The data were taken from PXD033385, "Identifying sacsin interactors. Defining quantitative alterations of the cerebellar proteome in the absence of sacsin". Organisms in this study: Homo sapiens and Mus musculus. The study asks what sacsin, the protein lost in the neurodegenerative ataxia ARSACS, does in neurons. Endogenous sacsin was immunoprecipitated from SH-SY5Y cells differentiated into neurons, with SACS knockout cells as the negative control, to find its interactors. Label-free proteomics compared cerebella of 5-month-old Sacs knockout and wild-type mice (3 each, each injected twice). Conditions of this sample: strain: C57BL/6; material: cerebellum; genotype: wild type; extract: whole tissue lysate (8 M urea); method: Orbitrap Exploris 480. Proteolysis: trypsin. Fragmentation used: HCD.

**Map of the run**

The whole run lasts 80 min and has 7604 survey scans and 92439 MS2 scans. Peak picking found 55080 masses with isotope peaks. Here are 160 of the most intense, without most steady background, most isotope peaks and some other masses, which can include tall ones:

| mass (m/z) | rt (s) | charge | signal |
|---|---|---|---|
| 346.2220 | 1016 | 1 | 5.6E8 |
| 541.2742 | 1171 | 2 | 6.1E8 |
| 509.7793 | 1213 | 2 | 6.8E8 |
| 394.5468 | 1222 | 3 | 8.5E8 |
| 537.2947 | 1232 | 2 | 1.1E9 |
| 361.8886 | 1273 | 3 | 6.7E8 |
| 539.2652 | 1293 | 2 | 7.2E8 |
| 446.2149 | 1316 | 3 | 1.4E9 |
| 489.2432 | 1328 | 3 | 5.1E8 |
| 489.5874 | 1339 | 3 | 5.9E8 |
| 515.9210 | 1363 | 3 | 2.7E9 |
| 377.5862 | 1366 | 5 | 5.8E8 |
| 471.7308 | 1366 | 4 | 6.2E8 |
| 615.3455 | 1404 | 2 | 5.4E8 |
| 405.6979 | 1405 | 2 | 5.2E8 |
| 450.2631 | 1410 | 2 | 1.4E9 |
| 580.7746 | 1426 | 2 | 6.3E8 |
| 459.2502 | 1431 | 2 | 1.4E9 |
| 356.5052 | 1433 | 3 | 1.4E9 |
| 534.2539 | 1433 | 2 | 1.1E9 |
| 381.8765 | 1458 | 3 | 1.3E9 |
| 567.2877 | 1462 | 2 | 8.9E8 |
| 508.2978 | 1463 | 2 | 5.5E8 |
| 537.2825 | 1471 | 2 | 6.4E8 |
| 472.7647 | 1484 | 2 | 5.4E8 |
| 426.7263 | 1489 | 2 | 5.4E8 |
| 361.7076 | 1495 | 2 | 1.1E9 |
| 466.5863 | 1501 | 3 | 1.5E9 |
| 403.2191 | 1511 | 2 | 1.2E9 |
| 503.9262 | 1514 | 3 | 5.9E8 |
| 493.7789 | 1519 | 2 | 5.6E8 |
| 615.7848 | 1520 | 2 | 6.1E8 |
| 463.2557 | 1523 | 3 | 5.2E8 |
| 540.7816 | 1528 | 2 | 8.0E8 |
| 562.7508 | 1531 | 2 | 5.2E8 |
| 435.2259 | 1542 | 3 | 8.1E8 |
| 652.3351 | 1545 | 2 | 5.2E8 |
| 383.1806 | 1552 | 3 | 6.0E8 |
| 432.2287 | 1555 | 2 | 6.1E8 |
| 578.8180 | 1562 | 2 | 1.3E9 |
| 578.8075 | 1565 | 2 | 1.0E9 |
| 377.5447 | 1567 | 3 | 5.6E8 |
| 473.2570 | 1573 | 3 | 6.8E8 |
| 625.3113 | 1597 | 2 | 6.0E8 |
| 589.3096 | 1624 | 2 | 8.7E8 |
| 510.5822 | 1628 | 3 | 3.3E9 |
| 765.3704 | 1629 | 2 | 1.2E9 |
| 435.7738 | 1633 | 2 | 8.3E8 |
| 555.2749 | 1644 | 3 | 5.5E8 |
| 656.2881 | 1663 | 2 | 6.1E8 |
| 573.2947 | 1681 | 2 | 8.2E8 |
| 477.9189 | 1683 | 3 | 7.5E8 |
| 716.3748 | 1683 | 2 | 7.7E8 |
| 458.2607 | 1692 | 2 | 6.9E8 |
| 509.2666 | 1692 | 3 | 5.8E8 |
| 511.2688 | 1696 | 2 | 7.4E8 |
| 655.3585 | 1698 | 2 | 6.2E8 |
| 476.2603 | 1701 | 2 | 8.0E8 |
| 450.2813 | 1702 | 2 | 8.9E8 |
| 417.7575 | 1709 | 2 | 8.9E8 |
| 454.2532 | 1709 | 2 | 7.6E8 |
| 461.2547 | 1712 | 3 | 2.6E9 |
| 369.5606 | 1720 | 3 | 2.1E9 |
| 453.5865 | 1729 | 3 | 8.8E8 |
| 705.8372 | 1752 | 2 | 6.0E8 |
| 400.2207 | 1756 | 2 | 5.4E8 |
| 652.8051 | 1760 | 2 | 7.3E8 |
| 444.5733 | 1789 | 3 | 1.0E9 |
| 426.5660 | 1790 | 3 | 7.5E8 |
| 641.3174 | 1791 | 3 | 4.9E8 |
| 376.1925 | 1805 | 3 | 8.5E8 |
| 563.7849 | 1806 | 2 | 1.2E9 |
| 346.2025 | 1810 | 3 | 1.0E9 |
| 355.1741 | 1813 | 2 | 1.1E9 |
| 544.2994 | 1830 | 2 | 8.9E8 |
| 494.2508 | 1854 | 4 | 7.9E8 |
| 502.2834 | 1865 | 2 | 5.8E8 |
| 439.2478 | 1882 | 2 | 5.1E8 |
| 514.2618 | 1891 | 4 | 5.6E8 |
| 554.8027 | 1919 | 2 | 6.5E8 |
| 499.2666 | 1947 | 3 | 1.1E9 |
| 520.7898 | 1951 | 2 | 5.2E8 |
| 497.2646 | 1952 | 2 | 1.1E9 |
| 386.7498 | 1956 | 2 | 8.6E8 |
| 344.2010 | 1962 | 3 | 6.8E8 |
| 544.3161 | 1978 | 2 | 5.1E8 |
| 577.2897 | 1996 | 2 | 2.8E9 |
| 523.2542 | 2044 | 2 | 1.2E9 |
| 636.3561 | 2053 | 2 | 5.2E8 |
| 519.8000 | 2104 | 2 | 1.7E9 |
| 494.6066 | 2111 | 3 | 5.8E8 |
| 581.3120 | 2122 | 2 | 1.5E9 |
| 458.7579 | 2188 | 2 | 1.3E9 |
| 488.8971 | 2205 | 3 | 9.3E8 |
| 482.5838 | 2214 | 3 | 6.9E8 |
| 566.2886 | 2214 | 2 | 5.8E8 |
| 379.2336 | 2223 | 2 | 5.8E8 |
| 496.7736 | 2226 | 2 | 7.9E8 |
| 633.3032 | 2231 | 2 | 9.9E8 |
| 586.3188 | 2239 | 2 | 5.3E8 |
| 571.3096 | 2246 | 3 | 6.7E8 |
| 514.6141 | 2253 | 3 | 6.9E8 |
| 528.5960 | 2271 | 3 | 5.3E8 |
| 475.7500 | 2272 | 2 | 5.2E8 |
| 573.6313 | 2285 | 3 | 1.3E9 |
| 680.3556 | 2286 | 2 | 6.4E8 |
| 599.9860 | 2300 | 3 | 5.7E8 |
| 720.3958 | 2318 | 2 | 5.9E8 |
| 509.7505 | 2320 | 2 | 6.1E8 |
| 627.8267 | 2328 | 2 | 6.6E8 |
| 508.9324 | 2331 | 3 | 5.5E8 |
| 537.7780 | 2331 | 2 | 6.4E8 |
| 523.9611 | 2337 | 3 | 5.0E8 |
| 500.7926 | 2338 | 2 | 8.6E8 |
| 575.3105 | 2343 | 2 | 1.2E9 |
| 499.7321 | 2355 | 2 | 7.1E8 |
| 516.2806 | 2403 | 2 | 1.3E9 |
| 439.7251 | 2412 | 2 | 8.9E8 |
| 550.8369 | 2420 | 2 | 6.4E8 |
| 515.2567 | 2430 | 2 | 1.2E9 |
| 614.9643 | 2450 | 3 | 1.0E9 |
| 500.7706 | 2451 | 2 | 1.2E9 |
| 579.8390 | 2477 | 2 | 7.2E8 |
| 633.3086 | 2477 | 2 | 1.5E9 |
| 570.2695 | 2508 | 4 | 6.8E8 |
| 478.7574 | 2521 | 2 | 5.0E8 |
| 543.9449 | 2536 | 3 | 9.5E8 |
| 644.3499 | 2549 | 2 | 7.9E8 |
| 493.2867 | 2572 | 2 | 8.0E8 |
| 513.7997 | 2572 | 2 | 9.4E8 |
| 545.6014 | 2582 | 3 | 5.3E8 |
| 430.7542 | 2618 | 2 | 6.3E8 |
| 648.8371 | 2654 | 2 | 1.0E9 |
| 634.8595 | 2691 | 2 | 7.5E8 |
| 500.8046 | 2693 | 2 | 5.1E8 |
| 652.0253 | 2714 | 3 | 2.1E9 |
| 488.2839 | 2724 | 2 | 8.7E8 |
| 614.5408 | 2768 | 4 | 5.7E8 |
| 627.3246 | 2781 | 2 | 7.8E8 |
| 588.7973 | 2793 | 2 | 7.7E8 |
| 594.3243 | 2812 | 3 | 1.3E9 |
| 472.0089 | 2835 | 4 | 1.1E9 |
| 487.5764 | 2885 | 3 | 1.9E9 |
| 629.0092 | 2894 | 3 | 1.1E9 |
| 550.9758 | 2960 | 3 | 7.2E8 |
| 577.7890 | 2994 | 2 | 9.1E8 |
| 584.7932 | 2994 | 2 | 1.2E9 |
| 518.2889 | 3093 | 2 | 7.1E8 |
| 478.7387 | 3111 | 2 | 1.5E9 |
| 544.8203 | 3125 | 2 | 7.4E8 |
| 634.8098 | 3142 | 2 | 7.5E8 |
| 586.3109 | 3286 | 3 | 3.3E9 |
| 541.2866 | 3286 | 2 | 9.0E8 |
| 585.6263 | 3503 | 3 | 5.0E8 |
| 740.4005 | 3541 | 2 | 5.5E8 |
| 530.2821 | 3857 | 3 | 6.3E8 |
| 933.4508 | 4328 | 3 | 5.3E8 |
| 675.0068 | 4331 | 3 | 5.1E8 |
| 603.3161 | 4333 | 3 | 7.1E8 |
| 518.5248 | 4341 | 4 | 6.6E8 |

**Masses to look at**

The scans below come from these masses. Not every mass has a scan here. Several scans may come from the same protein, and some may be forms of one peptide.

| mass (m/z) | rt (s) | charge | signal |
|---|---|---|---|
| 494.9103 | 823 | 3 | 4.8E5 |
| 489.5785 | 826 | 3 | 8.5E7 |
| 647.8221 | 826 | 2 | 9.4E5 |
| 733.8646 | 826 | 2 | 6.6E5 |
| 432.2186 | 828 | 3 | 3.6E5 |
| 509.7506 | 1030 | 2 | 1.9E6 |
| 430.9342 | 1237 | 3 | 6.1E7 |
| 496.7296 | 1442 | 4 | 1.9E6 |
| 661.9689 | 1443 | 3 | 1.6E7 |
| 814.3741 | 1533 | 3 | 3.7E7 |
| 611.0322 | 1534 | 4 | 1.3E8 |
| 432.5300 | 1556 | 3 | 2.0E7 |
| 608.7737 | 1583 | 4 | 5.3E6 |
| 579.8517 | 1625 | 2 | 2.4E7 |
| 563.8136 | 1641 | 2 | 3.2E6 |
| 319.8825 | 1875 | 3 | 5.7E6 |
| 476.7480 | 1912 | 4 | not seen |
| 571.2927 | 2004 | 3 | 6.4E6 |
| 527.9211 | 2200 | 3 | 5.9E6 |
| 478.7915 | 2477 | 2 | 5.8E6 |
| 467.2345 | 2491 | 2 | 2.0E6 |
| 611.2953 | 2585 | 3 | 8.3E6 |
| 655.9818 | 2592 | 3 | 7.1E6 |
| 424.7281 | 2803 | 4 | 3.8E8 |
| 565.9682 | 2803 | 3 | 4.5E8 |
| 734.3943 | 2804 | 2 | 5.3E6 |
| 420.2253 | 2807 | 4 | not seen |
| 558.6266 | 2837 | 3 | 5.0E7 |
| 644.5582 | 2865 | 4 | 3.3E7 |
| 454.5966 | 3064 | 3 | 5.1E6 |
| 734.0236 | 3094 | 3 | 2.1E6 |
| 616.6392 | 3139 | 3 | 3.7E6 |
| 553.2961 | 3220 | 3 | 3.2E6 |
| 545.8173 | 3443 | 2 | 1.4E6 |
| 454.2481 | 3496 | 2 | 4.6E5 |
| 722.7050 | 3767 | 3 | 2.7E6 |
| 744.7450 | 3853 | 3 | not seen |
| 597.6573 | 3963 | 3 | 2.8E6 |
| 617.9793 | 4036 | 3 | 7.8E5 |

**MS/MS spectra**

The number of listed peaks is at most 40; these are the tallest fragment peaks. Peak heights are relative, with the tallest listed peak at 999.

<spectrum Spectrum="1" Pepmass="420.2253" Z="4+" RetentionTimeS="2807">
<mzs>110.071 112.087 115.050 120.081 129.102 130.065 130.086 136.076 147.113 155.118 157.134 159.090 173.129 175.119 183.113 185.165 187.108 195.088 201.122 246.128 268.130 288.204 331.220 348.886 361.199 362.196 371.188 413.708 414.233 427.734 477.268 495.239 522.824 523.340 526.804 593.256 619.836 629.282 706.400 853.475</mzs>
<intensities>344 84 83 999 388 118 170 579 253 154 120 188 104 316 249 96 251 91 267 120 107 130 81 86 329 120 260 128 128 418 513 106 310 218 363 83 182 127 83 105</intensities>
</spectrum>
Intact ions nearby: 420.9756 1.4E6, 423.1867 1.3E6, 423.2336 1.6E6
Candidate: D[Dehydrated]LGATWVVLGHSERR
Estimated confidence: 0.50
Alternatives: DLGAT[Dehydrated]WVVLGHSERR, 0.35
The site of the modification is ambiguous.
Protein: Triosephosphate isomerase (Tpi1, P17751)
Fragment assignments (top candidate):
175.119,y1
331.220,y2
371.188,y6^2
427.734,y7^2
477.268,y8^2
526.804,y9^2
619.836,y10^2
268.130,b3
183.113,a2
110.071,imm(H)
112.087,imm(R-NH3)
159.090,imm(W)

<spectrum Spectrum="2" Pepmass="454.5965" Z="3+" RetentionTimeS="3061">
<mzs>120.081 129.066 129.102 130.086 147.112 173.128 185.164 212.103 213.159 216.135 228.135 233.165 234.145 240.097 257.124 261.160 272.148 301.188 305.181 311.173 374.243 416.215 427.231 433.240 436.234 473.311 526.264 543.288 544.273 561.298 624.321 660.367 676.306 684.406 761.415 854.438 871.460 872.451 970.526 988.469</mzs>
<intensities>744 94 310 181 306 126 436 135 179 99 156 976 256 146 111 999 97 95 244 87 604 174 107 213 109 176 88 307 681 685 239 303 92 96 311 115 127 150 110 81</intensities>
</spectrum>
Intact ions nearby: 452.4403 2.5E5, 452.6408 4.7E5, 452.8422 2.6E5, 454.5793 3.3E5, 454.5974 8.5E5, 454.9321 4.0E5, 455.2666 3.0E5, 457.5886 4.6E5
Candidate: LFLVQTVQQASK
Estimated confidence: 0.99
Alternatives: none close
Protein: Latexin (Lxn, P70202)
Fragment assignments:
147.112,y1
234.145,y2
305.181,y3
433.240,y4
561.298,y5
660.367,y6
761.415,y7
261.160,b2
374.243,b3
473.311,b4
129.102,y1-H2O
130.086,y1-NH3
216.135,y2-H2O
416.215,y4-NH3
543.288,y5-H2O
544.273,y5-NH3
272.148,y5-H2O^2
871.460,y8-H2O
872.451,y8-NH3
436.234,y8-H2O^2
970.526,y9-H2O
684.406,b6-H2O
233.165,a2
185.164,internal-LV-CO
213.159,internal-LV
228.135,internal-VQ
257.124,internal-QQ
427.231,internal-VQQA
120.081,imm(F)

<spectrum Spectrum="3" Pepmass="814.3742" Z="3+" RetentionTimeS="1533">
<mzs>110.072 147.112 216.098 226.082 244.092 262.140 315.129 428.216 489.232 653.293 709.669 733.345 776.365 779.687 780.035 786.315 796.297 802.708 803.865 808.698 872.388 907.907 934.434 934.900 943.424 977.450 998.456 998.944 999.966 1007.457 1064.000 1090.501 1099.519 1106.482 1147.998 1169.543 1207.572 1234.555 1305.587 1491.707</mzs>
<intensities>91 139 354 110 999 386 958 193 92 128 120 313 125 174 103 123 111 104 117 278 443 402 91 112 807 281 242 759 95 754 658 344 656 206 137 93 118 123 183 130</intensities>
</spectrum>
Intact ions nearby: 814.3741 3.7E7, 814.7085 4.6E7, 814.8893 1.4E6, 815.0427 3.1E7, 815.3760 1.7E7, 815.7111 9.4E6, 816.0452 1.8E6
Candidate: NEAIQAAHDSVAQEGQC[Carbamidomethyl]RVDDK
Estimated confidence: 0.99
Alternatives: none close
Protein: Ubiquitin carboxyl-terminal hydrolase isozyme L1 (Uchl1, Q9R0P9)
Fragment assignments:
147.112,y1
262.140,y2
977.450,y8
489.232,y8^2
1106.482,y9
1234.555,y10
1305.587,y11
653.293,y11^2
1491.707,y13
803.865,y14^2
872.388,y15^2
907.907,y16^2
943.424,y17^2
1007.457,y18^2
1064.000,y19^2
709.669,y19^3
1099.519,y20^2
733.345,y20^3
776.365,y21^3
244.092,b2
315.129,b3
428.216,b4
1207.572,b12
1090.501,b20^2
1147.998,b21^2
934.434,y17-H2O^2
934.900,y17-NH3^2
998.456,y18-H2O^2
998.944,y18-NH3^2
226.082,b2-H2O
216.098,a2
808.698,prec-NH3^3
110.072,imm(H)

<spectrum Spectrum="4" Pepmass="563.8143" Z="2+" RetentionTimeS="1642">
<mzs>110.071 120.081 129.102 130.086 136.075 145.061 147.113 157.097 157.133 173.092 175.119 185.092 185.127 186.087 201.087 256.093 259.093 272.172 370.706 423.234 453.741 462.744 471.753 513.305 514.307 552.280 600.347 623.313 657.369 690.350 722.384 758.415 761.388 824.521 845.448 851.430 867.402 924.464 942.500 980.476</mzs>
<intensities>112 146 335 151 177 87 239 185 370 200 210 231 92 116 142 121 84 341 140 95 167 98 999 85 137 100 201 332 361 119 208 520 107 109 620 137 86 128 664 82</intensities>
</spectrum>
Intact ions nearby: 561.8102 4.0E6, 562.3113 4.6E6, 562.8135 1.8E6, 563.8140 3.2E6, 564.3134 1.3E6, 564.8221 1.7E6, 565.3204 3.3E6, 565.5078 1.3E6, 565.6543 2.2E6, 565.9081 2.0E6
Candidate: ALPSTGPQSLR
Estimated confidence: 0.99
Alternatives: none close
Protein: Sorting nexin-30 (Snx30, Q8CE50)
Fragment assignments:
175.119,y1
600.347,y5
657.369,y6
758.415,y7
845.448,y8
942.500,y9
471.753,y9^2
185.127,b2
370.706,y7-H2O^2
462.744,y9-H2O^2
157.133,a2
157.097,internal-PS-CO
185.092,internal-PS

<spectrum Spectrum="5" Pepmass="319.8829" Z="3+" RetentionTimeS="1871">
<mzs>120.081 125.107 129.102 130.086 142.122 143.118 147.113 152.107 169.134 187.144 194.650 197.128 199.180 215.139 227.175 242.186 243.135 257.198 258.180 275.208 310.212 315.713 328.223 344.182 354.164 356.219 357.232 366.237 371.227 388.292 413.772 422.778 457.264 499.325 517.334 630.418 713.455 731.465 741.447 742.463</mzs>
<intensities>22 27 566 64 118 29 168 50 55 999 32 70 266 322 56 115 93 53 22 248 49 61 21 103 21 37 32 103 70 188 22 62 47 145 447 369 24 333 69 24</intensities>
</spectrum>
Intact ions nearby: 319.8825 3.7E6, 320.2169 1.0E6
Candidate: ILTIEIKK
Estimated confidence: 0.99
Alternatives: none close
Protein: DnaJ homolog subfamily B member 4 (Dnajb4, Q9D832)
Fragment assignments:
147.113,y1
275.208,y2
388.292,y3
194.650,y3^2
517.334,y4
630.418,y5
315.713,y5^2
731.465,y6
366.237,y6^2
422.778,y7^2
227.175,b2
328.223,b3
129.102,y1-H2O
130.086,y1-NH3
257.198,y2-H2O
258.180,y2-NH3
499.325,y4-H2O
713.455,y6-H2O
357.232,y6-H2O^2
413.772,y7-H2O^2
310.212,b3-H2O
199.180,a2
187.144,internal-LT-CO
197.128,internal-LT-H2O
215.139,internal-LT
242.186,internal-IK
243.135,internal-IE
344.182,internal-TIE
356.219,internal-IEI
371.227,internal-EIK
457.264,internal-LTIE

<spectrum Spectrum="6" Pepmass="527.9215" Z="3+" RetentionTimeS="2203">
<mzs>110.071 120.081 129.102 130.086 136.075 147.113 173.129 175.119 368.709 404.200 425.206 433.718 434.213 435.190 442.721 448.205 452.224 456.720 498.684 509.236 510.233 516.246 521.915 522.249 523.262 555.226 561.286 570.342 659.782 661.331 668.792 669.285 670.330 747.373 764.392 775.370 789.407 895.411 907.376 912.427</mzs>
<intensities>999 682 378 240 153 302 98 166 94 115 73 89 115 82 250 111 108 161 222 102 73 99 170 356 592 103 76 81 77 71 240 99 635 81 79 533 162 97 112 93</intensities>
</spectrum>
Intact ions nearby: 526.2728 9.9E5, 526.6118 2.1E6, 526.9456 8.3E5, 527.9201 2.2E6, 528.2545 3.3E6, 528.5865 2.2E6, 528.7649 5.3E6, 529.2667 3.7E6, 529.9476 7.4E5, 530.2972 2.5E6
Candidate: EDRFLNHFANYR
Estimated confidence: 0.99
Alternatives: none close
Protein: NADH dehydrogenase [ubiquinone] 1 alpha subcomplex subunit 9, mitochondrial (Ndufa9, Q9DC69)
Fragment assignments:
175.119,y1
452.224,y3
523.262,y4
670.330,y5
404.200,y6^2
661.331,b5
775.370,b6
912.427,b7
456.720,b7^2
434.213,y3-H2O
895.411,b7-NH3
448.205,b7-NH3^2
747.373,a6
521.915,prec-H2O^3
522.249,prec-NH3^3
110.071,imm(H)
120.081,imm(F)
136.075,imm(Y)

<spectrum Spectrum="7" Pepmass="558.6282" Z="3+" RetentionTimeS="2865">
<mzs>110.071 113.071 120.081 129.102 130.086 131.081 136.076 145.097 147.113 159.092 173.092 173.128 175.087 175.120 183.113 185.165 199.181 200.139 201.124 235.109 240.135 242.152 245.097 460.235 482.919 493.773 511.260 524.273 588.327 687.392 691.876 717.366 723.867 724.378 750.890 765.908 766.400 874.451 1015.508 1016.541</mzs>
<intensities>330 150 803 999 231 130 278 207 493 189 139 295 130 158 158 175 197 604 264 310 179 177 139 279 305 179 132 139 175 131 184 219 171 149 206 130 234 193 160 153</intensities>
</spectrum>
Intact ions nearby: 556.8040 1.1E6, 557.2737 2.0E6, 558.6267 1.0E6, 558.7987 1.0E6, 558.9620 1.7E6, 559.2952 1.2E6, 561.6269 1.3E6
Candidate: NLPM[Oxidation]SVTDIVKPGMR
Estimated confidence: 0.90
Alternatives: none close
Protein: DnaJ homolog subfamily B member 4 (Dnajb4, Q9D832)
Fragment assignments:
175.120,y1
460.235,y4
588.327,y5
687.392,y6
1016.541,y9
723.867,y13^2
482.919,y13^3
691.876,y13-CH4SO^2
200.139,a2

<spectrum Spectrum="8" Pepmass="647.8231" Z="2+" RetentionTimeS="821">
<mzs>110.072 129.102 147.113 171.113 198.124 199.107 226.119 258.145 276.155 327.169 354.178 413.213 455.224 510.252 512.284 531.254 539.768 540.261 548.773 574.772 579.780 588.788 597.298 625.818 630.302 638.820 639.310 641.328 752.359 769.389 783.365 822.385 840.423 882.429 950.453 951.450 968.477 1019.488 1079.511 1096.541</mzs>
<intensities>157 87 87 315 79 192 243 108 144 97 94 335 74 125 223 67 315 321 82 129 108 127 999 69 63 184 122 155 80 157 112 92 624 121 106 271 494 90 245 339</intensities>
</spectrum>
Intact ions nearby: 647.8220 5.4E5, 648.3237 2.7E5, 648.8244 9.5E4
Candidate: TPQQAQEVHEK
Estimated confidence: 0.99
Alternatives: none close
Protein: Triosephosphate isomerase (Tpi1, P17751)
Fragment assignments:
147.113,y1
276.155,y2
413.213,y3
512.284,y4
641.328,y5
769.389,y6
840.423,y7
968.477,y8
1096.541,y9
548.773,y9^2
597.298,y10^2
199.107,b2
327.169,b3
455.224,b4
783.365,b7
882.429,b8
1019.488,b9
510.252,b9^2
574.772,b10^2
129.102,y1-H2O
258.145,y2-H2O
752.359,y6-NH3
950.453,y8-H2O
951.450,y8-NH3
1079.511,y9-NH3
539.768,y9-H2O^2
540.261,y9-NH3^2
588.788,y10-NH3^2
171.113,a2
638.820,prec-H2O^2
639.310,prec-NH3^2
198.124,internal-PQ-CO
226.119,internal-PQ
354.178,internal-PQQ
110.072,imm(H)

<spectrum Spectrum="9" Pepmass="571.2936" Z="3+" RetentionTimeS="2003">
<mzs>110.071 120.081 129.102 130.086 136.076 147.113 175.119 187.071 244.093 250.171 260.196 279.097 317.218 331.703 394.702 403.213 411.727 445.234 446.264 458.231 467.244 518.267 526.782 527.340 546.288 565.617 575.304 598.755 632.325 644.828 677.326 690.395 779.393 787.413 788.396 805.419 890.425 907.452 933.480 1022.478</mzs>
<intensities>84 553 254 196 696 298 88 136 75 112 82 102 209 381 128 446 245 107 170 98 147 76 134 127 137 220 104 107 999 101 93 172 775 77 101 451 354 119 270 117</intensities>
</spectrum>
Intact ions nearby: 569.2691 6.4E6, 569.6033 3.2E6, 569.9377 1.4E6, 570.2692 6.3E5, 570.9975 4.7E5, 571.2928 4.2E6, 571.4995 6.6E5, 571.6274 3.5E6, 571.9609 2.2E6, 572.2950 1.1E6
Candidate: KREIYDQFGEEGLK
Estimated confidence: 0.99
Alternatives: none close
Protein: DnaJ homolog subfamily B member 4 (Dnajb4, Q9D832)
Fragment assignments:
147.113,y1
260.196,y2
317.218,y3
446.264,y4
575.304,y5
632.325,y6
779.393,y7
907.452,y8
1022.478,y9
690.395,b5
805.419,b6
403.213,b6^2
933.480,b7
467.244,b7^2
129.102,y1-H2O
130.086,y1-NH3
890.425,y8-NH3
787.413,b6-H2O
788.396,b6-NH3
394.702,b6-NH3^2
565.617,prec-NH3^3
187.071,internal-GE
244.093,internal-DQ
279.097,internal-YD
120.081,imm(F)
136.076,imm(Y)

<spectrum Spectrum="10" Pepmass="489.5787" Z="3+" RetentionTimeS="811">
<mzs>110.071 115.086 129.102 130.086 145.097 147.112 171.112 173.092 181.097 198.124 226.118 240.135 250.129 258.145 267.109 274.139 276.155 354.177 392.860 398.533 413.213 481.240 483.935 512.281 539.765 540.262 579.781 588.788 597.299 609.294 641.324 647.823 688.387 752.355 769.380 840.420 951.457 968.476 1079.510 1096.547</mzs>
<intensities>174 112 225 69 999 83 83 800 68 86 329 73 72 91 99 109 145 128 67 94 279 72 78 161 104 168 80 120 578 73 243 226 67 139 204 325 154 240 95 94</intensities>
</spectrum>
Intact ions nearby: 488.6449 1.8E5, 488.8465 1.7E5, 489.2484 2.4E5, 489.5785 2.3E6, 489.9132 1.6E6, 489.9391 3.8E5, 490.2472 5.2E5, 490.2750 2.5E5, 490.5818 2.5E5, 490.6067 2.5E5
Compared with scan 8, the neutral mass is about 172.08 Da heavier. The two peak together, so the shorter may have broken off the longer in the ion source. Recurring here: scan 8's y2, y3, y4, y5, y6, y7, y8 and y10^2.
Candidate: TATPQQAQEVHEK
Estimated confidence: 0.99
Alternatives: none close
Protein: Triosephosphate isomerase (Tpi1, P17751)
Fragment assignments:
147.112,y1
276.155,y2
413.213,y3
512.281,y4
641.324,y5
769.380,y6
840.420,y7
968.476,y8
597.299,y10^2
398.533,y10^3
647.823,y11^2
173.092,b2
274.139,b3
129.102,y1-H2O
130.086,y1-NH3
258.145,y2-H2O
752.355,y6-NH3
951.457,y8-NH3
1079.510,y9-NH3
539.765,y9-H2O^2
540.262,y9-NH3^2
588.788,y10-NH3^2
481.240,b5-H2O
609.294,b6-H2O
145.097,a2
198.124,internal-PQ-CO
226.118,internal-PQ
267.109,internal-HE
354.177,internal-PQQ
110.071,imm(H)

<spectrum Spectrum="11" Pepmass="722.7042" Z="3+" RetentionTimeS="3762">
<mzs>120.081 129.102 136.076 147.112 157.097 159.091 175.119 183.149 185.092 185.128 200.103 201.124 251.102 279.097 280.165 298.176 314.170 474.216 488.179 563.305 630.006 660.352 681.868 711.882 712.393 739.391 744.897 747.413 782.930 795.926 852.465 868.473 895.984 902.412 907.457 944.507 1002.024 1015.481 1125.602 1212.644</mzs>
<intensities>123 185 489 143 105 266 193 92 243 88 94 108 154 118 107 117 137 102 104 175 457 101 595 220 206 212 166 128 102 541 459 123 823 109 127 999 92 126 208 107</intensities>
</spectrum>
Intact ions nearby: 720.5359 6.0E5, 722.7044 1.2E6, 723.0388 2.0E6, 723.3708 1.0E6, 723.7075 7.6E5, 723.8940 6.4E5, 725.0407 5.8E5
Candidate: YDPSLLDVRLSPNYVVC[Carbamidomethyl]R
Estimated confidence: 0.99
Alternatives: none close
Protein: Carbonic anhydrase-related protein (Ca8, P28651)
Fragment assignments:
175.119,y1
907.457,y7
681.868,y11^2
739.391,y12^2
795.926,y13^2
852.465,y14^2
895.984,y15^2
944.507,y16^2
630.006,y16^3
1002.024,y17^2
279.097,b2
251.102,a2
157.097,internal-PS-CO
185.092,internal-PS
201.124,internal-SL
280.165,internal-PSL-H2O
298.176,internal-PSL
136.076,imm(Y)

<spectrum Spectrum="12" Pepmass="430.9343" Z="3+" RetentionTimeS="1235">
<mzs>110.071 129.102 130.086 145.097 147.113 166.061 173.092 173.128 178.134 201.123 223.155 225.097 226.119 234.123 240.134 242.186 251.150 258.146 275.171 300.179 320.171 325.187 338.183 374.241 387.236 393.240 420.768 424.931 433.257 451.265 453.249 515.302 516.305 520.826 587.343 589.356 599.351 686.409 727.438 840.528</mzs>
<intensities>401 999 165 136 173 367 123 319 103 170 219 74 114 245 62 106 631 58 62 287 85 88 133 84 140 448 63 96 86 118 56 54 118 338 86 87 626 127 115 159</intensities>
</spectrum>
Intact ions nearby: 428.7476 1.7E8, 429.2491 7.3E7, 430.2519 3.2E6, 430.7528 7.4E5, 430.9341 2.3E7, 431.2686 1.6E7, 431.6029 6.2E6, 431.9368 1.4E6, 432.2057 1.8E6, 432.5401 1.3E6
Candidate: LHSILKPQVQK
Estimated confidence: 0.99
Alternatives: none close
Protein: Synaptojanin-1 (Synj1, Q8CHC4)
Fragment assignments:
147.113,y1
275.171,y2
374.241,y3
599.351,y5
300.179,y5^2
840.528,y7
420.768,y7^2
520.826,y9^2
589.356,y10^2
393.240,y10^3
251.150,b2
338.183,b3
451.265,b4
129.102,y1-H2O
130.086,y1-NH3
258.146,y2-NH3
320.171,b3-H2O
433.257,b4-H2O
223.155,a2
424.931,prec-H2O^3
173.128,internal-SI-CO
201.123,internal-SI
225.097,internal-HS
226.119,internal-PQ
242.186,internal-LK
325.187,internal-PQV
110.071,imm(H)

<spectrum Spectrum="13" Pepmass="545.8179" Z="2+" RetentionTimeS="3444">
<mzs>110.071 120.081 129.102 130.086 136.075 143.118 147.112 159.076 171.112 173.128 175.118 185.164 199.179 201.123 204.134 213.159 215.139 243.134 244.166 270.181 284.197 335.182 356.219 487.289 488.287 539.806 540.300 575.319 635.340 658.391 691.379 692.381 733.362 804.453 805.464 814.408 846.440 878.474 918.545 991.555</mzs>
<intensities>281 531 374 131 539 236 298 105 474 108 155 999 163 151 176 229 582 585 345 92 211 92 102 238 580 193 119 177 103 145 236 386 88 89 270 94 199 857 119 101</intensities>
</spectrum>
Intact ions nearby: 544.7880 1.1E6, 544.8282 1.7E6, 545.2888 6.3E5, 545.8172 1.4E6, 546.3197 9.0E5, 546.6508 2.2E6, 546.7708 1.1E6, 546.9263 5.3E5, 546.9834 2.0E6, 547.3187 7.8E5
Candidate: VIGYGLPFPK
Estimated confidence: 0.99
Alternatives: none close
Protein: DnaJ homolog subfamily B member 4 (Dnajb4, Q9D832)
Fragment assignments:
147.112,y1
244.166,y2
488.287,y4
658.391,y6
878.474,y8
991.555,y9
213.159,b2
270.181,b3
129.102,y1-H2O
130.086,y1-NH3
185.164,a2
143.118,internal-IG-CO
171.112,internal-IG
120.081,imm(F)
136.075,imm(Y)

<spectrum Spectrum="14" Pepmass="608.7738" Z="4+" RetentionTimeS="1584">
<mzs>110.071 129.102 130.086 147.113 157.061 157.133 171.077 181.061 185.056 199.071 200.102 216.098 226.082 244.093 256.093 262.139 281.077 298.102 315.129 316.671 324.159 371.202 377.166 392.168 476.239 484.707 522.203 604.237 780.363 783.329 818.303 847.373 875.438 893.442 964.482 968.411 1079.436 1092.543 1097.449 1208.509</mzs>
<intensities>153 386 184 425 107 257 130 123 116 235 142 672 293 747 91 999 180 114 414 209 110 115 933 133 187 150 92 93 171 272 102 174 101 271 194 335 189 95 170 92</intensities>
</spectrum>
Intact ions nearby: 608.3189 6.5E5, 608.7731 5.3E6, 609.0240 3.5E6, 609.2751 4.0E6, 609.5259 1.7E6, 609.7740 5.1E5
Candidate: NEAIQAAHDSVAQEGQC[Trioxidation]RVDDK
Estimated confidence: 0.40
Alternatives: none close
Protein: Ubiquitin carboxyl-terminal hydrolase isozyme L1 (Uchl1, Q9R0P9), if the peptide is right
Fragment assignments:
147.113,y1
262.139,y2
377.166,y3
476.239,y4
316.671,y5^2
783.329,y6
392.168,y6^2
968.411,y8
484.707,y8^2
1097.449,y9
244.093,b2
315.129,b3
129.102,y1-H2O
130.086,y1-NH3
1079.436,y9-H2O
226.082,b2-H2O
298.102,b3-NH3
216.098,a2
200.102,internal-QA
371.202,internal-RVD
110.071,imm(H)

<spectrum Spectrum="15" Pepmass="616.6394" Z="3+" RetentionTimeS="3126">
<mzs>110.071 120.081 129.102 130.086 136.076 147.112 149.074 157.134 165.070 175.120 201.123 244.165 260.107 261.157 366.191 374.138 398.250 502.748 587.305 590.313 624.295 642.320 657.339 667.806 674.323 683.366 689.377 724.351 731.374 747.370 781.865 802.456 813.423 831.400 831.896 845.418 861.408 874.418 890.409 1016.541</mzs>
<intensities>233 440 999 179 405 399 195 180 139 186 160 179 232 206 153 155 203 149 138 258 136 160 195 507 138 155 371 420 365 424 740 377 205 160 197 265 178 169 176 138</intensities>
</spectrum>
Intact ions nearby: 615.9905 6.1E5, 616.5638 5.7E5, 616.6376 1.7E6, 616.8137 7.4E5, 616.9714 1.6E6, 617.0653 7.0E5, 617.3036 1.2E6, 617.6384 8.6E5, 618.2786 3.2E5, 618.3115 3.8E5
Candidate: MQLKPM[Oxidation]EINPEM[Oxidation]LNK
Estimated confidence: 0.95
Alternatives: none close
Protein: Ubiquitin carboxyl-terminal hydrolase isozyme L1 (Uchl1, Q9R0P9)
Fragment assignments:
147.112,y1
261.157,y2
747.370,y6
861.408,y7
674.323,y11^2
260.107,b2
874.418,b7
129.102,y1-H2O
130.086,y1-NH3
642.320,y11-CH4SO^2

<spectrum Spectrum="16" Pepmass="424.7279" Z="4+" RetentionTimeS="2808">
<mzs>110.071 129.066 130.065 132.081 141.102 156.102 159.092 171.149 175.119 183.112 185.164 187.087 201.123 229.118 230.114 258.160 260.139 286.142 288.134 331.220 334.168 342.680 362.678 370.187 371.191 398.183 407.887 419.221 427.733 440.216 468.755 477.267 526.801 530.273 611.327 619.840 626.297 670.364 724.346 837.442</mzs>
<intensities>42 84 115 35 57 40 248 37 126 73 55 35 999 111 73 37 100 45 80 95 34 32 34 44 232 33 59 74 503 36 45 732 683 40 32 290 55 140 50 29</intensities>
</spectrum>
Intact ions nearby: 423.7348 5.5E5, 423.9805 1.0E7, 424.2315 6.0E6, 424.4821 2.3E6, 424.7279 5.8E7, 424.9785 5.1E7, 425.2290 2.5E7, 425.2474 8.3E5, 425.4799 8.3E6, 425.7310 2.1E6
Candidate: DLGATWVVLGHSERR
Estimated confidence: 0.99
Alternatives: none close
Protein: Triosephosphate isomerase (Tpi1, P17751)
Fragment assignments:
175.119,y1
331.220,y2
342.680,y5^2
371.191,y6^2
427.733,y7^2
477.267,y8^2
526.801,y9^2
619.840,y10^2
670.364,y11^2
229.118,b2
286.142,b3
530.273,y4-NH3
334.168,y5-NH3^2
724.346,y6-NH3
362.678,y6-NH3^2
419.221,y7-NH3^2
468.755,y8-NH3^2
611.327,y10-NH3^2
440.216,b5-H2O
626.297,b6-H2O
201.123,a2
129.066,internal-GA
230.114,internal-GAT
260.139,internal-TW-CO
288.134,internal-TW
110.071,imm(H)
159.092,imm(W)

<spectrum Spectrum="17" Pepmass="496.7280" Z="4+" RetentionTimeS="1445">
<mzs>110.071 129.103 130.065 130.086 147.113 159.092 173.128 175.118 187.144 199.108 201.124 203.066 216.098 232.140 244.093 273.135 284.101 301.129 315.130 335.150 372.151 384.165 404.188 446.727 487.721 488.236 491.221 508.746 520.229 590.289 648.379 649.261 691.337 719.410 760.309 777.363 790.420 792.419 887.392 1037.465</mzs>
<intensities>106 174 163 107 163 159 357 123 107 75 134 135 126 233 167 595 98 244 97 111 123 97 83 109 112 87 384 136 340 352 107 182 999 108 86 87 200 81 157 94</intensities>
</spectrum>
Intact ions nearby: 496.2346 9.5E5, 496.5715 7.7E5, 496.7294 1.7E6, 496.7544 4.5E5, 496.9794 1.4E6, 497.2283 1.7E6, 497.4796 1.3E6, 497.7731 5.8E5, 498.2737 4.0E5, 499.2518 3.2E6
Relative to scan 3, the neutral mass is about 457.22 Da lighter. Shared peaks include that scan's b2 and b3. Shifted by that mass: that scan's y8 to 520.229 (y4 here).
Candidate: NEAIQAAHDSVAQEGQC[Carbamidomethyl]R
Estimated confidence: 0.90
Alternatives: none close
Protein: Ubiquitin carboxyl-terminal hydrolase isozyme L1 (Uchl1, Q9R0P9)
Fragment assignments:
175.118,y1
335.150,y2
520.229,y4
244.093,b2
315.130,b3
1037.465,b10
760.309,y6-NH3
216.098,a2
110.071,imm(H)

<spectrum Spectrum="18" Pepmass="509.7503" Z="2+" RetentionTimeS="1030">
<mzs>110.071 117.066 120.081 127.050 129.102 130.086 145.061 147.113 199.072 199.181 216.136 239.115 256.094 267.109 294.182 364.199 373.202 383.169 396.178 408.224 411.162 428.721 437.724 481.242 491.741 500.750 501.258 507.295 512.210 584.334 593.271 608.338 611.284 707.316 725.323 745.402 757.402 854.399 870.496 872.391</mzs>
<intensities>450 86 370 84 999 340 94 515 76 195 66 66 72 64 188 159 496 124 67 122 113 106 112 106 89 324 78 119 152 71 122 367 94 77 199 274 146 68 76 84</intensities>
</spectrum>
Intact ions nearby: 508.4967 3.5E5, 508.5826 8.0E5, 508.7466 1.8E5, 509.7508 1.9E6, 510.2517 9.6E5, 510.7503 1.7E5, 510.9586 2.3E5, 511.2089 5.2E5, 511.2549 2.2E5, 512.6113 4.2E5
Candidate: GSEHTVNFK
Estimated confidence: 0.99
Alternatives: none close
Protein: Carbonic anhydrase-related protein (Ca8, P28651)
Fragment assignments:
147.113,y1
294.182,y2
408.224,y3
507.295,y4
608.338,y5
745.402,y6
373.202,y6^2
437.724,y7^2
481.242,y8^2
145.061,b2
411.162,b4
512.210,b5
611.284,b6
725.323,b7
872.391,b8
129.102,y1-H2O
130.086,y1-NH3
364.199,y6-H2O^2
428.721,y7-H2O^2
127.050,b2-H2O
256.094,b3-H2O
593.271,b6-H2O
707.316,b7-H2O
117.066,a2
383.169,a4
500.750,prec-H2O^2
239.115,internal-HT
267.109,internal-EH
110.071,imm(H)
120.081,imm(F)

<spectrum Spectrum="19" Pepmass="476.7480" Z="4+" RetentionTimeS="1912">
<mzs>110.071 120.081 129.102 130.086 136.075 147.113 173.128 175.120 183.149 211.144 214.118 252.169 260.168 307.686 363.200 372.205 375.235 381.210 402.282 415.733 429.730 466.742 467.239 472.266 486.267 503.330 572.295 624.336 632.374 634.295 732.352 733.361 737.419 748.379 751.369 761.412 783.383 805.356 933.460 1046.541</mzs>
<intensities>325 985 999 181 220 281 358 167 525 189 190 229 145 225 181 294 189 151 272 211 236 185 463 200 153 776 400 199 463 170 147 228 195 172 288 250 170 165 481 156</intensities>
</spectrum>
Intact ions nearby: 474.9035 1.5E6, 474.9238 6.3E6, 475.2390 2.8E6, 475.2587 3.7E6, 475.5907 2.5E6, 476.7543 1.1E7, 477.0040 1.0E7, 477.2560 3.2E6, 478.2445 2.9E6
Candidate: PIKPM[Oxidation]QFLGDEETVRK
Estimated confidence: 0.80
Alternatives: PIKP[Oxidation]MQFLGDEETVRK, 0.05
The site of the modification is ambiguous.
Protein: Phosphoglycerate mutase 1 (Pgam1, Q9DBJ1)
Fragment assignments (top candidate):
147.113,y1
402.282,y3
503.330,y4
252.169,y4^2
632.374,y5
761.412,y6
381.210,y6^2
933.460,y8
467.239,y8^2
1046.541,y9
783.383,y13^2
211.144,b2
429.730,b7^2
486.267,b8^2
572.295,b10^2
129.102,y1-H2O
130.086,y1-NH3
307.686,y5-H2O^2
372.205,y6-H2O^2
183.149,a2
120.081,imm(F)

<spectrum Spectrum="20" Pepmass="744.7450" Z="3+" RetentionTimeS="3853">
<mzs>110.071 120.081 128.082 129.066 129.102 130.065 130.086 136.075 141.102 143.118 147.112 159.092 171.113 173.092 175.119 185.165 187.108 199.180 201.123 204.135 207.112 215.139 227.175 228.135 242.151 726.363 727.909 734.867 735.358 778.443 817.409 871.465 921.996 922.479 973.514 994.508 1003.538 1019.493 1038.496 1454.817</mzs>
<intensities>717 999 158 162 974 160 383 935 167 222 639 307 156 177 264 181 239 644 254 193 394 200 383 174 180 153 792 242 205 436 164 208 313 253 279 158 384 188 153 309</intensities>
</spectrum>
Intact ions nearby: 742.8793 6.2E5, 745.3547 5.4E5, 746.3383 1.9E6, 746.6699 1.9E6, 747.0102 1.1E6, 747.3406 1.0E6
Candidate: ILYTWTPGTLLHYGRAELK
Estimated confidence: 0.90
Alternatives: none close
Protein: Synaptojanin-1 (Synj1, Q8CHC4)
Fragment assignments:
147.112,y1
973.514,y8
1454.817,y13
727.909,y13^2
778.443,y14^2
871.465,y15^2
921.996,y16^2
1003.538,y17^2
227.175,b2
922.479,b16^2
129.102,y1-H2O
130.086,y1-NH3
994.508,y17-H2O^2
199.180,a2
215.139,internal-TL
110.071,imm(H)
136.075,imm(Y)
159.092,imm(W)

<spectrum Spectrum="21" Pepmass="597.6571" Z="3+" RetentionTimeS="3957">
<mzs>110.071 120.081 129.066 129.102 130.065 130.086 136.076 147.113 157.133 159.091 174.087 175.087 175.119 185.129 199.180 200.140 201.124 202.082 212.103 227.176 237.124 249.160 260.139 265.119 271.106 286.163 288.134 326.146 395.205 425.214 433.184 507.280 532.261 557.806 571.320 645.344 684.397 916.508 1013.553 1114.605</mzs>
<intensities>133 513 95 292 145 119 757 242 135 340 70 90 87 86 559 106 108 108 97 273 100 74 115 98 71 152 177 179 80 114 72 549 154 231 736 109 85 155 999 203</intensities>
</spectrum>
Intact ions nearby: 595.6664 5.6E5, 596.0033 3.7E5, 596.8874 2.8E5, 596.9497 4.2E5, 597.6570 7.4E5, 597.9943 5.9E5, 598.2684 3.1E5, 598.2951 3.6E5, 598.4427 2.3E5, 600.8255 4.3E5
Compared with scan 20, the neutral mass is about 441.26 Da lighter. Shared peaks include scan 20's b2. Shifted by that mass, divided by the ion's charge: that scan's y8 to 532.261 (y4 here), y13 to 1013.553 (y9 here), y13^2 to 507.280 (y9^2 here), y14^2 to 557.806 (y10^2 here).
Candidate: ILYTWTPGTLLHYGR
Estimated confidence: 0.99
Alternatives: none close
Protein: Synaptojanin-1 (Synj1, Q8CHC4)
Fragment assignments:
175.119,y1
395.205,y3
532.261,y4
645.344,y5
916.508,y8
1013.553,y9
507.280,y9^2
1114.605,y10
557.806,y10^2
227.176,b2
199.180,a2
237.124,internal-YT-CO
260.139,internal-TW-CO
265.119,internal-YT
288.134,internal-TW
110.071,imm(H)
136.076,imm(Y)
159.091,imm(W)

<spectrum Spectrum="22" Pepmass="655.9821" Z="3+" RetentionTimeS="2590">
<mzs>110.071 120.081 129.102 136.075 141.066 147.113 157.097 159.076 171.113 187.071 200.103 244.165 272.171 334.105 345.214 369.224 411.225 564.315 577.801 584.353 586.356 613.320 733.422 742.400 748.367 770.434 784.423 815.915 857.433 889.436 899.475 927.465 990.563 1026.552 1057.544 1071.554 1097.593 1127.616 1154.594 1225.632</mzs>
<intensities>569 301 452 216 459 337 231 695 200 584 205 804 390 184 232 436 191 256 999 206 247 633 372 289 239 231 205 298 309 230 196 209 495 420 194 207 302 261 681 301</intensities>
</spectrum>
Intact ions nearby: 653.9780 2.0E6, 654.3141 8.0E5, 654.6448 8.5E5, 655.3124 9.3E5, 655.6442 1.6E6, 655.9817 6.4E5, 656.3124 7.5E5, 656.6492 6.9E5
Candidate: no reliable match
A peptide near this m/z would explain some peaks: VGSSLRPSLEAQAVAPSAEWSKPPR (4+, m/z 655.85): b2 157.097, y2 272.171, y3 369.224, y5 584.353, y6 770.434, y7 899.475, b10 1026.552, y9 1057.544, b11 1097.593, y10 1154.594, y11 1225.632

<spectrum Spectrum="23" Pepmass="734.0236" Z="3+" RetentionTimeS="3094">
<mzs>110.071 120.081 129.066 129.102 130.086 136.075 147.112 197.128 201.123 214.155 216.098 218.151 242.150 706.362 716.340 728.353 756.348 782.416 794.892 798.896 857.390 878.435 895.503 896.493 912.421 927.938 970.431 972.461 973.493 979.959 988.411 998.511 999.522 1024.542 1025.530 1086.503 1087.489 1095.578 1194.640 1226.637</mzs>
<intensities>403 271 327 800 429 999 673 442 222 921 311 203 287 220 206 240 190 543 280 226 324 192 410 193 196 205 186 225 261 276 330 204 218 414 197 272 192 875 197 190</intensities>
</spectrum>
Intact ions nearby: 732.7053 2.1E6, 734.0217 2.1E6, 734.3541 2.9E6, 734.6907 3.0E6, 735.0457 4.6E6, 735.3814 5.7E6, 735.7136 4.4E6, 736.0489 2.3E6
Candidate: QISQM[Oxidation]ADDTVAELDQHLAAK
Estimated confidence: 0.90
Alternatives: none close
Protein: Ribosome-recycling factor, mitochondrial (Mrrf, Q9D6S7)
Fragment assignments:
147.112,y1
218.151,y2
782.416,y7
895.503,y8
1024.542,y9
1095.578,y10
1194.640,y11
798.896,y15^2
979.959,y18^2
242.150,b2
129.102,y1-H2O
130.086,y1-NH3
201.123,y2-NH3
927.938,y17-NH3^2
988.411,b9-H2O
214.155,a2
728.353,prec-NH3^3
216.098,internal-SQ
110.071,imm(H)

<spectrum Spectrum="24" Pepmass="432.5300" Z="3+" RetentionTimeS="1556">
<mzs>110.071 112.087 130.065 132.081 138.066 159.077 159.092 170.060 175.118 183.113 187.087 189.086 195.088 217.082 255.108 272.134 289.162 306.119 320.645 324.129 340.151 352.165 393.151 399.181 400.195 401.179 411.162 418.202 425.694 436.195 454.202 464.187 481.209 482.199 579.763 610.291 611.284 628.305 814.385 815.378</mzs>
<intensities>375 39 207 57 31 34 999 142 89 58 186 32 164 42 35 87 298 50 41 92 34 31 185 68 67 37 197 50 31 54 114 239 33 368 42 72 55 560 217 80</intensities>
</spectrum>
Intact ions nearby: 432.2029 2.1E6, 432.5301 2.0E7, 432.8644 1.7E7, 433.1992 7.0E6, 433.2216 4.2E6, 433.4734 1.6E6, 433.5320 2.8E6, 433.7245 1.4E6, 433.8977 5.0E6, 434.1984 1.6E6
Candidate: not identified

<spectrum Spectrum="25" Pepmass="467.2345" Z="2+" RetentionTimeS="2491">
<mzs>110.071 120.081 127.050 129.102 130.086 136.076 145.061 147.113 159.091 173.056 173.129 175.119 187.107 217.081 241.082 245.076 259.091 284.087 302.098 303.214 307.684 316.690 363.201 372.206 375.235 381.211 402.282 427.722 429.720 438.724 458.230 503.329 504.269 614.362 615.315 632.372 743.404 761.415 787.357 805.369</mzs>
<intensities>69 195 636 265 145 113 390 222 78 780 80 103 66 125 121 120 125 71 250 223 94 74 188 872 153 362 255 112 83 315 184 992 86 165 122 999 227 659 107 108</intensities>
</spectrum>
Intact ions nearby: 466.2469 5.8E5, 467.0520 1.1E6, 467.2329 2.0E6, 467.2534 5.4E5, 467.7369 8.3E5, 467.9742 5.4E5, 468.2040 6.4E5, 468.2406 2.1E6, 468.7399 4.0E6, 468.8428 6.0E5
Candidate: GDEETVRK
Estimated confidence: 0.99
Alternatives: none close
Protein: Phosphoglycerate mutase 1 (Pgam1, Q9DBJ1) (or a close relative)
Fragment assignments:
147.113,y1
303.214,y2
402.282,y3
503.329,y4
632.372,y5
316.690,y5^2
761.415,y6
381.211,y6^2
438.724,y7^2
173.056,b2
302.098,b3
787.357,b7
129.102,y1-H2O
130.086,y1-NH3
614.362,y5-H2O
307.684,y5-H2O^2
743.404,y6-H2O
372.206,y6-H2O^2
429.720,y7-H2O^2
284.087,b3-H2O
145.061,a2
458.230,prec-H2O^2
217.081,internal-DE-CO
241.082,internal-EE-H2O
245.076,internal-DE
259.091,internal-EE

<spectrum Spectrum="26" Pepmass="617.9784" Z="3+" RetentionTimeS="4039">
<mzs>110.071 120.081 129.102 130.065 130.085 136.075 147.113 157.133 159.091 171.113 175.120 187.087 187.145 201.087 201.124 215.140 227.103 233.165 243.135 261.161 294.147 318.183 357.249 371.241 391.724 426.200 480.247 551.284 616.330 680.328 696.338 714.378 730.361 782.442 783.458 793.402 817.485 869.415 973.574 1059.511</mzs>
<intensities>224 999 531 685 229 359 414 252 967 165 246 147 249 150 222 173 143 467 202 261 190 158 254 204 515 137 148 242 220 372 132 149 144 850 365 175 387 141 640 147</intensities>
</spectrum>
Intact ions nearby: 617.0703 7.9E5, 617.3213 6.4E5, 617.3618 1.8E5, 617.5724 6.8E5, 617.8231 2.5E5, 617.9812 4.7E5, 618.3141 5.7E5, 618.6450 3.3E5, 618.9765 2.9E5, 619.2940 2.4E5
Candidate: TIRPM[Dioxidation]DIEAIEASVM[Oxidation]K
Estimated confidence: 0.85
Alternatives: none close
Protein: Pyruvate dehydrogenase E1 component subunit beta, mitochondrial (Pdhb, Q9D051)
Fragment assignments:
147.113,y1
294.147,y2
480.247,y4
551.284,y5
680.328,y6
215.140,b2
371.241,b3
1059.511,b9
730.361,b13^2
129.102,y1-H2O
130.085,y1-NH3
616.330,y6-CH4SO
187.145,a2

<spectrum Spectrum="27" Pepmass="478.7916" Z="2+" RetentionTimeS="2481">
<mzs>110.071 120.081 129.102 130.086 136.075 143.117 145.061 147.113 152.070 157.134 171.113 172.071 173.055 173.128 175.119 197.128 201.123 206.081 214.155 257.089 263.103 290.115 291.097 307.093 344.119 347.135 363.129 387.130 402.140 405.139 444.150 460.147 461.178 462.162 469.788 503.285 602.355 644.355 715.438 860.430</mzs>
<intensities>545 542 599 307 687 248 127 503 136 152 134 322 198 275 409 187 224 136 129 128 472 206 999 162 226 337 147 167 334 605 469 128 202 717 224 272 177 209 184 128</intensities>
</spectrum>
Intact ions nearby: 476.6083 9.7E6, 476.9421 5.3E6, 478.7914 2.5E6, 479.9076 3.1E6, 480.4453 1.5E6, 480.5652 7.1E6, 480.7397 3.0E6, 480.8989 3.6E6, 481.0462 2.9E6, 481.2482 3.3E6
Candidate: QLLVGLADK
Estimated confidence: 0.90
Alternatives: none close
Protein: Sorting nexin-30 (Snx30, Q8CE50)
Fragment assignments:
147.113,y1
503.285,y5
602.355,y6
715.438,y7
129.102,y1-H2O
130.086,y1-NH3
214.155,a2
469.788,prec-H2O^2

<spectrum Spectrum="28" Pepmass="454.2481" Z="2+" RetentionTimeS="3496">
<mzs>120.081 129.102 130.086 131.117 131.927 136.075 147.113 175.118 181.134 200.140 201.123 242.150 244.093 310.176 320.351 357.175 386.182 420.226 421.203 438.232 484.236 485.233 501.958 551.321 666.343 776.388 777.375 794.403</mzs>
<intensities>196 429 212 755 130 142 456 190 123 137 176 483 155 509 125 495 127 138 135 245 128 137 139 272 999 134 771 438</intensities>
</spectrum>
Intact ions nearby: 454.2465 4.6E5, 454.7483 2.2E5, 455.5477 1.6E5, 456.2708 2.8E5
Candidate: LQDIQYK
Estimated confidence: 0.99
Alternatives: none close
Protein: Carbonic anhydrase-related protein (Ca8, P28651)
Fragment assignments:
147.113,y1
310.176,y2
438.232,y3
551.321,y4
666.343,y5
794.403,y6
242.150,b2
357.175,b3
129.102,y1-H2O
130.086,y1-NH3
420.226,y3-H2O
421.203,y3-NH3
776.388,y6-H2O
777.375,y6-NH3
244.093,internal-QD
485.233,internal-QDIQ
136.075,imm(Y)

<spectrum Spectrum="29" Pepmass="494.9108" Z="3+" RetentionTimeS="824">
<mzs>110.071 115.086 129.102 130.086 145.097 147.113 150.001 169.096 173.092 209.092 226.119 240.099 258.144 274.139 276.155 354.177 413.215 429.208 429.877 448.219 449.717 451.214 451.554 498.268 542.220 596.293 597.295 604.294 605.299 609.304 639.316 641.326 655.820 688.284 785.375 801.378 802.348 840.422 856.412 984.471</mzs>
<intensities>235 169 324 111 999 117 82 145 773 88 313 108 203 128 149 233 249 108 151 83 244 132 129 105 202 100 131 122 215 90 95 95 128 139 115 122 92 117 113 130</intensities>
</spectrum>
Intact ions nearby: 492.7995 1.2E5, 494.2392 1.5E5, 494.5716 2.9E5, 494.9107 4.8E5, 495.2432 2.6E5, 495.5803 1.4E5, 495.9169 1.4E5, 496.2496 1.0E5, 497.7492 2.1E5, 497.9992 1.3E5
Compared with scan 10, this peptide measures about 16.00 Da heavier. The peaks in common include that scan's b2, b3, y1 and y2. Shifted by that mass, divided by the ion's charge: that scan's y3 to 429.208, y6 to 785.375, y7 to 856.412, y8 to 984.471, y10^2 to 605.299.
Candidate: TATPQQAQEVH[Oxidation]EK
Estimated confidence: 0.60
Alternatives: none close
Protein: Triosephosphate isomerase (Tpi1, P17751), if the peptide is right
Fragment assignments:
147.113,y1
276.155,y2
429.208,y3
785.375,y6
856.412,y7
984.471,y8
605.299,y10^2
655.820,y11^2
173.092,b2
274.139,b3
604.294,b11^2
129.102,y1-H2O
130.086,y1-NH3
258.144,y2-H2O
639.316,y5-H2O
596.293,y10-H2O^2
609.304,b6-H2O
145.097,a2
226.119,internal-PQ
354.177,internal-PQQ
110.071,imm(H)

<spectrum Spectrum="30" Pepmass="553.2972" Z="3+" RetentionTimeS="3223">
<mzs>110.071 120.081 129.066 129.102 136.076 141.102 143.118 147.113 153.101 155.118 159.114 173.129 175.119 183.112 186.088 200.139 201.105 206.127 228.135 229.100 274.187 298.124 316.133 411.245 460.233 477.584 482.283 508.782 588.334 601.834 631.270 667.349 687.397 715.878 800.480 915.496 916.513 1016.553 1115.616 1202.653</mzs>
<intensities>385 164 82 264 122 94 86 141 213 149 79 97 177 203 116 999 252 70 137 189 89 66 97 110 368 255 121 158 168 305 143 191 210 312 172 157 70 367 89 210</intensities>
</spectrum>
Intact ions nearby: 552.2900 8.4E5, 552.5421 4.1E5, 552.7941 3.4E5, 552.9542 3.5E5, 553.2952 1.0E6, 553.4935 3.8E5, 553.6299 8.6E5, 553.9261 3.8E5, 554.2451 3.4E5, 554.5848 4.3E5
Against scan 7, the neutral mass is about 15.99 Da lighter. Shared peaks include scan 7's y1, y4, y5, y6 and y9. Moved by the same mass, divided by the ion's charge: that scan's y13^2 to 715.878, y13^3 to 477.584.
Candidate: NLPMSVTDIVKPGMR
Estimated confidence: 0.99
Alternatives: none close
Protein: DnaJ homolog subfamily B member 4 (Dnajb4, Q9D832)
Fragment assignments:
175.119,y1
460.233,y4
588.334,y5
687.397,y6
800.480,y7
915.496,y8
1016.553,y9
508.782,y9^2
1115.616,y10
1202.653,y11
601.834,y11^2
667.349,y12^2
715.878,y13^2
477.584,y13^3
228.135,b2
200.139,a2
201.105,internal-PM-CO
229.100,internal-PM
298.124,internal-PMS-H2O
316.133,internal-PMS

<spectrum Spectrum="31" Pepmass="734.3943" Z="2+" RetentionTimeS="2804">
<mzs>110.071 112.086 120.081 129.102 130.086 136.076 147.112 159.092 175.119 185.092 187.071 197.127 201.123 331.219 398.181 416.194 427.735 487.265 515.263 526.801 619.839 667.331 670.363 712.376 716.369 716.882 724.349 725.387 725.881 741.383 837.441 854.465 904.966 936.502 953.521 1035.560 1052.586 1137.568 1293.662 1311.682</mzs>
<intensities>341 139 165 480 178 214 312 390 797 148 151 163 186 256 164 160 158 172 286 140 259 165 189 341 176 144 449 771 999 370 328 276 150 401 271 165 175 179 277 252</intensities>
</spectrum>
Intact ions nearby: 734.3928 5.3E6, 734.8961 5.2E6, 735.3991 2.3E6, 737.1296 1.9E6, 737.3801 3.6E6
Relative to scan 16, this peptide measures about 228.11 Da lighter. The peaks in common include that scan's y1, y2, y7^2, y9^2, y10^2 and y11^2.
Candidate: GATWVVLGHSERR
Estimated confidence: 0.99
Alternatives: none close
Protein: Triosephosphate isomerase (Tpi1, P17751)
Fragment assignments:
175.119,y1
331.219,y2
741.383,y6
854.465,y7
427.735,y7^2
953.521,y8
1052.586,y9
526.801,y9^2
619.839,y10^2
670.363,y11^2
416.194,b4
515.263,b5
1137.568,b11
1293.662,b12
667.331,y5-NH3
724.349,y6-NH3
837.441,y7-NH3
936.502,y8-NH3
1035.560,y9-NH3
398.181,b4-H2O
487.265,a5
725.387,prec-H2O^2
725.881,prec-NH3^2
110.071,imm(H)
112.086,imm(R-NH3)
159.092,imm(W)

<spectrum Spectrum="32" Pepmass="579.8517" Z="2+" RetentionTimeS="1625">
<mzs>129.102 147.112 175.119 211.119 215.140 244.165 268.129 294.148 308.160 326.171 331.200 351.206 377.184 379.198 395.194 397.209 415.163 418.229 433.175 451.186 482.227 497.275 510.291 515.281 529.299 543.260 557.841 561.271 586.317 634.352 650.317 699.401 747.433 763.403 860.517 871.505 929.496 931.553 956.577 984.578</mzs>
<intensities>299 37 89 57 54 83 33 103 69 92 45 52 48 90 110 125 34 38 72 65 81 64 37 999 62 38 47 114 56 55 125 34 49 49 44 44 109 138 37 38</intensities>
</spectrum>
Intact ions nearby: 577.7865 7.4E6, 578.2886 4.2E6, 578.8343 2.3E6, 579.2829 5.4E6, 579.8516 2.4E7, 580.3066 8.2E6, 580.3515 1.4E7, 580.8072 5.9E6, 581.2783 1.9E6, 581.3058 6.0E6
Candidate: ARALLTTGSLR
Estimated confidence: 0.90
Alternatives: none close
Protein: Synaptojanin-1 (Synj1, Q8CHC4)
Fragment assignments:
175.119,y1
634.352,y6
747.433,y7
860.517,y8
931.553,y9
984.578,b10
211.119,b2-NH3

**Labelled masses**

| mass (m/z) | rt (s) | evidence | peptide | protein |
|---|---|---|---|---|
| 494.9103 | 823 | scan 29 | TATPQQAQEVH[Oxidation]EK (uncertain) | Tpi1, if the peptide is right |
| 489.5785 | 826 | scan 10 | TATPQQAQEVHEK | Tpi1 |
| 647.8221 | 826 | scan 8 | TPQQAQEVHEK | Tpi1 |
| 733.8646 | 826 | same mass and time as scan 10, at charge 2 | TATPQQAQEVHEK | Tpi1 |
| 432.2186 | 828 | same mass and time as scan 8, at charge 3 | TPQQAQEVHEK | Tpi1 |
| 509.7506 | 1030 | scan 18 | GSEHTVNFK | Ca8 |
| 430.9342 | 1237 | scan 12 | LHSILKPQVQK | Synj1 |
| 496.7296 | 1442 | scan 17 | NEAIQAAHDSVAQEGQC[Carbamidomethyl]R | Uchl1 |
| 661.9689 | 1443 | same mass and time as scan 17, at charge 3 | NEAIQAAHDSVAQEGQC[Carbamidomethyl]R | Uchl1 |
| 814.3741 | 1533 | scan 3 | NEAIQAAHDSVAQEGQC[Carbamidomethyl]RVDDK | Uchl1 |
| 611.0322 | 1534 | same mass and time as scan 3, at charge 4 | NEAIQAAHDSVAQEGQC[Carbamidomethyl]RVDDK | Uchl1 |
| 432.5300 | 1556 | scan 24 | unlabelled | - |
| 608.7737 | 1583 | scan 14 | NEAIQAAHDSVAQEGQC[Trioxidation]RVDDK (only a guess) | Uchl1, if the peptide is right |
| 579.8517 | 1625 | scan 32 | ARALLTTGSLR | Synj1 |
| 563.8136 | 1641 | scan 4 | ALPSTGPQSLR | Snx30 |
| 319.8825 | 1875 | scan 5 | ILTIEIKK | Dnajb4 |
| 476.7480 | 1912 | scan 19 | PIKPM[Oxidation]QFLGDEETVRK (site uncertain) | Pgam1 |
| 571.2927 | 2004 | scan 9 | KREIYDQFGEEGLK | Dnajb4 |
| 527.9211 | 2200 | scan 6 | EDRFLNHFANYR | Ndufa9 |
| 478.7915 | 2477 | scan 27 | QLLVGLADK | Snx30 |
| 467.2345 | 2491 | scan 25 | GDEETVRK | Pgam1 (or a close relative) |
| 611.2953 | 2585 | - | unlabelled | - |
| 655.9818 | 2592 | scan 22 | unlabelled | - |
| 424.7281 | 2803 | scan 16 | DLGATWVVLGHSERR | Tpi1 |
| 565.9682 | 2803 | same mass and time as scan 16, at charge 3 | DLGATWVVLGHSERR | Tpi1 |
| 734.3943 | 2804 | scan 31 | GATWVVLGHSERR | Tpi1 |
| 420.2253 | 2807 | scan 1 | D[Dehydrated]LGATWVVLGHSERR (site uncertain) | Tpi1 |
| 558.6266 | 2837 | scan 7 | NLPM[Oxidation]SVTDIVKPGMR | Dnajb4 |
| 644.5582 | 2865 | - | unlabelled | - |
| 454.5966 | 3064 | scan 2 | LFLVQTVQQASK | Lxn |
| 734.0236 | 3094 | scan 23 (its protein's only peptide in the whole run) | QISQM[Oxidation]ADDTVAELDQHLAAK | Mrrf (rests on one peptide) |
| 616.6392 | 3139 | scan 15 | MQLKPM[Oxidation]EINPEM[Oxidation]LNK | Uchl1 |
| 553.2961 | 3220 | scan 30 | NLPMSVTDIVKPGMR | Dnajb4 |
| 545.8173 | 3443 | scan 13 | VIGYGLPFPK | Dnajb4 |
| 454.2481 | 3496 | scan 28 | LQDIQYK | Ca8 |
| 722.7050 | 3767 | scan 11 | YDPSLLDVRLSPNYVVC[Carbamidomethyl]R | Ca8 |
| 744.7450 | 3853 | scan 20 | ILYTWTPGTLLHYGRAELK | Synj1 |
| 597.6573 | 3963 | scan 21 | ILYTWTPGTLLHYGR | Synj1 |
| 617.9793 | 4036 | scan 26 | TIRPM[Dioxidation]DIEAIEASVM[Oxidation]K | Pdhb |

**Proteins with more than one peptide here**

- Scans 1, 8, 10, 16 and 31: 4 peptides of Triosephosphate isomerase (Tpi1, P17751). These scans cover residues 86-100 and 176-188 of its 249 residues. Scan 29 may belong here too.
- Scans 3, 15 and 17: 3 peptides of Ubiquitin carboxyl-terminal hydrolase isozyme L1 (Uchl1, Q9R0P9). These scans cover residues 1-15 and 136-157 of its 223 residues. Scan 14 may belong here too.
- Scans 4 and 27: 2 peptides of Sorting nexin-30 (Snx30, Q8CE50). These scans cover residues 8-18 and 403-411 of its 437 residues.
- Scans 5, 7, 9, 13 and 30: 4 peptides of DnaJ homolog subfamily B member 4 (Dnajb4, Q9D832). These scans cover residues 60-73, 199-206, 276-290 and 293-302 of its 337 residues.
- Scans 11, 18 and 28: 3 peptides of Carbonic anhydrase-related protein (Ca8, P28651). These scans cover residues 62-79, 127-135 and 187-193 of its 291 residues.
- Scans 12, 20, 21 and 32: 4 peptides of Synaptojanin-1 (Synj1, Q8CHC4). These scans cover residues 347-357, 493-503 and 837-855 of its 1574 residues.
- Scans 19 and 25: 2 peptides of Phosphoglycerate mutase 1 (Pgam1, Q9DBJ1). These scans cover residues 226-241 of its 254 residues. 1 of the peptides could also come from a close relative.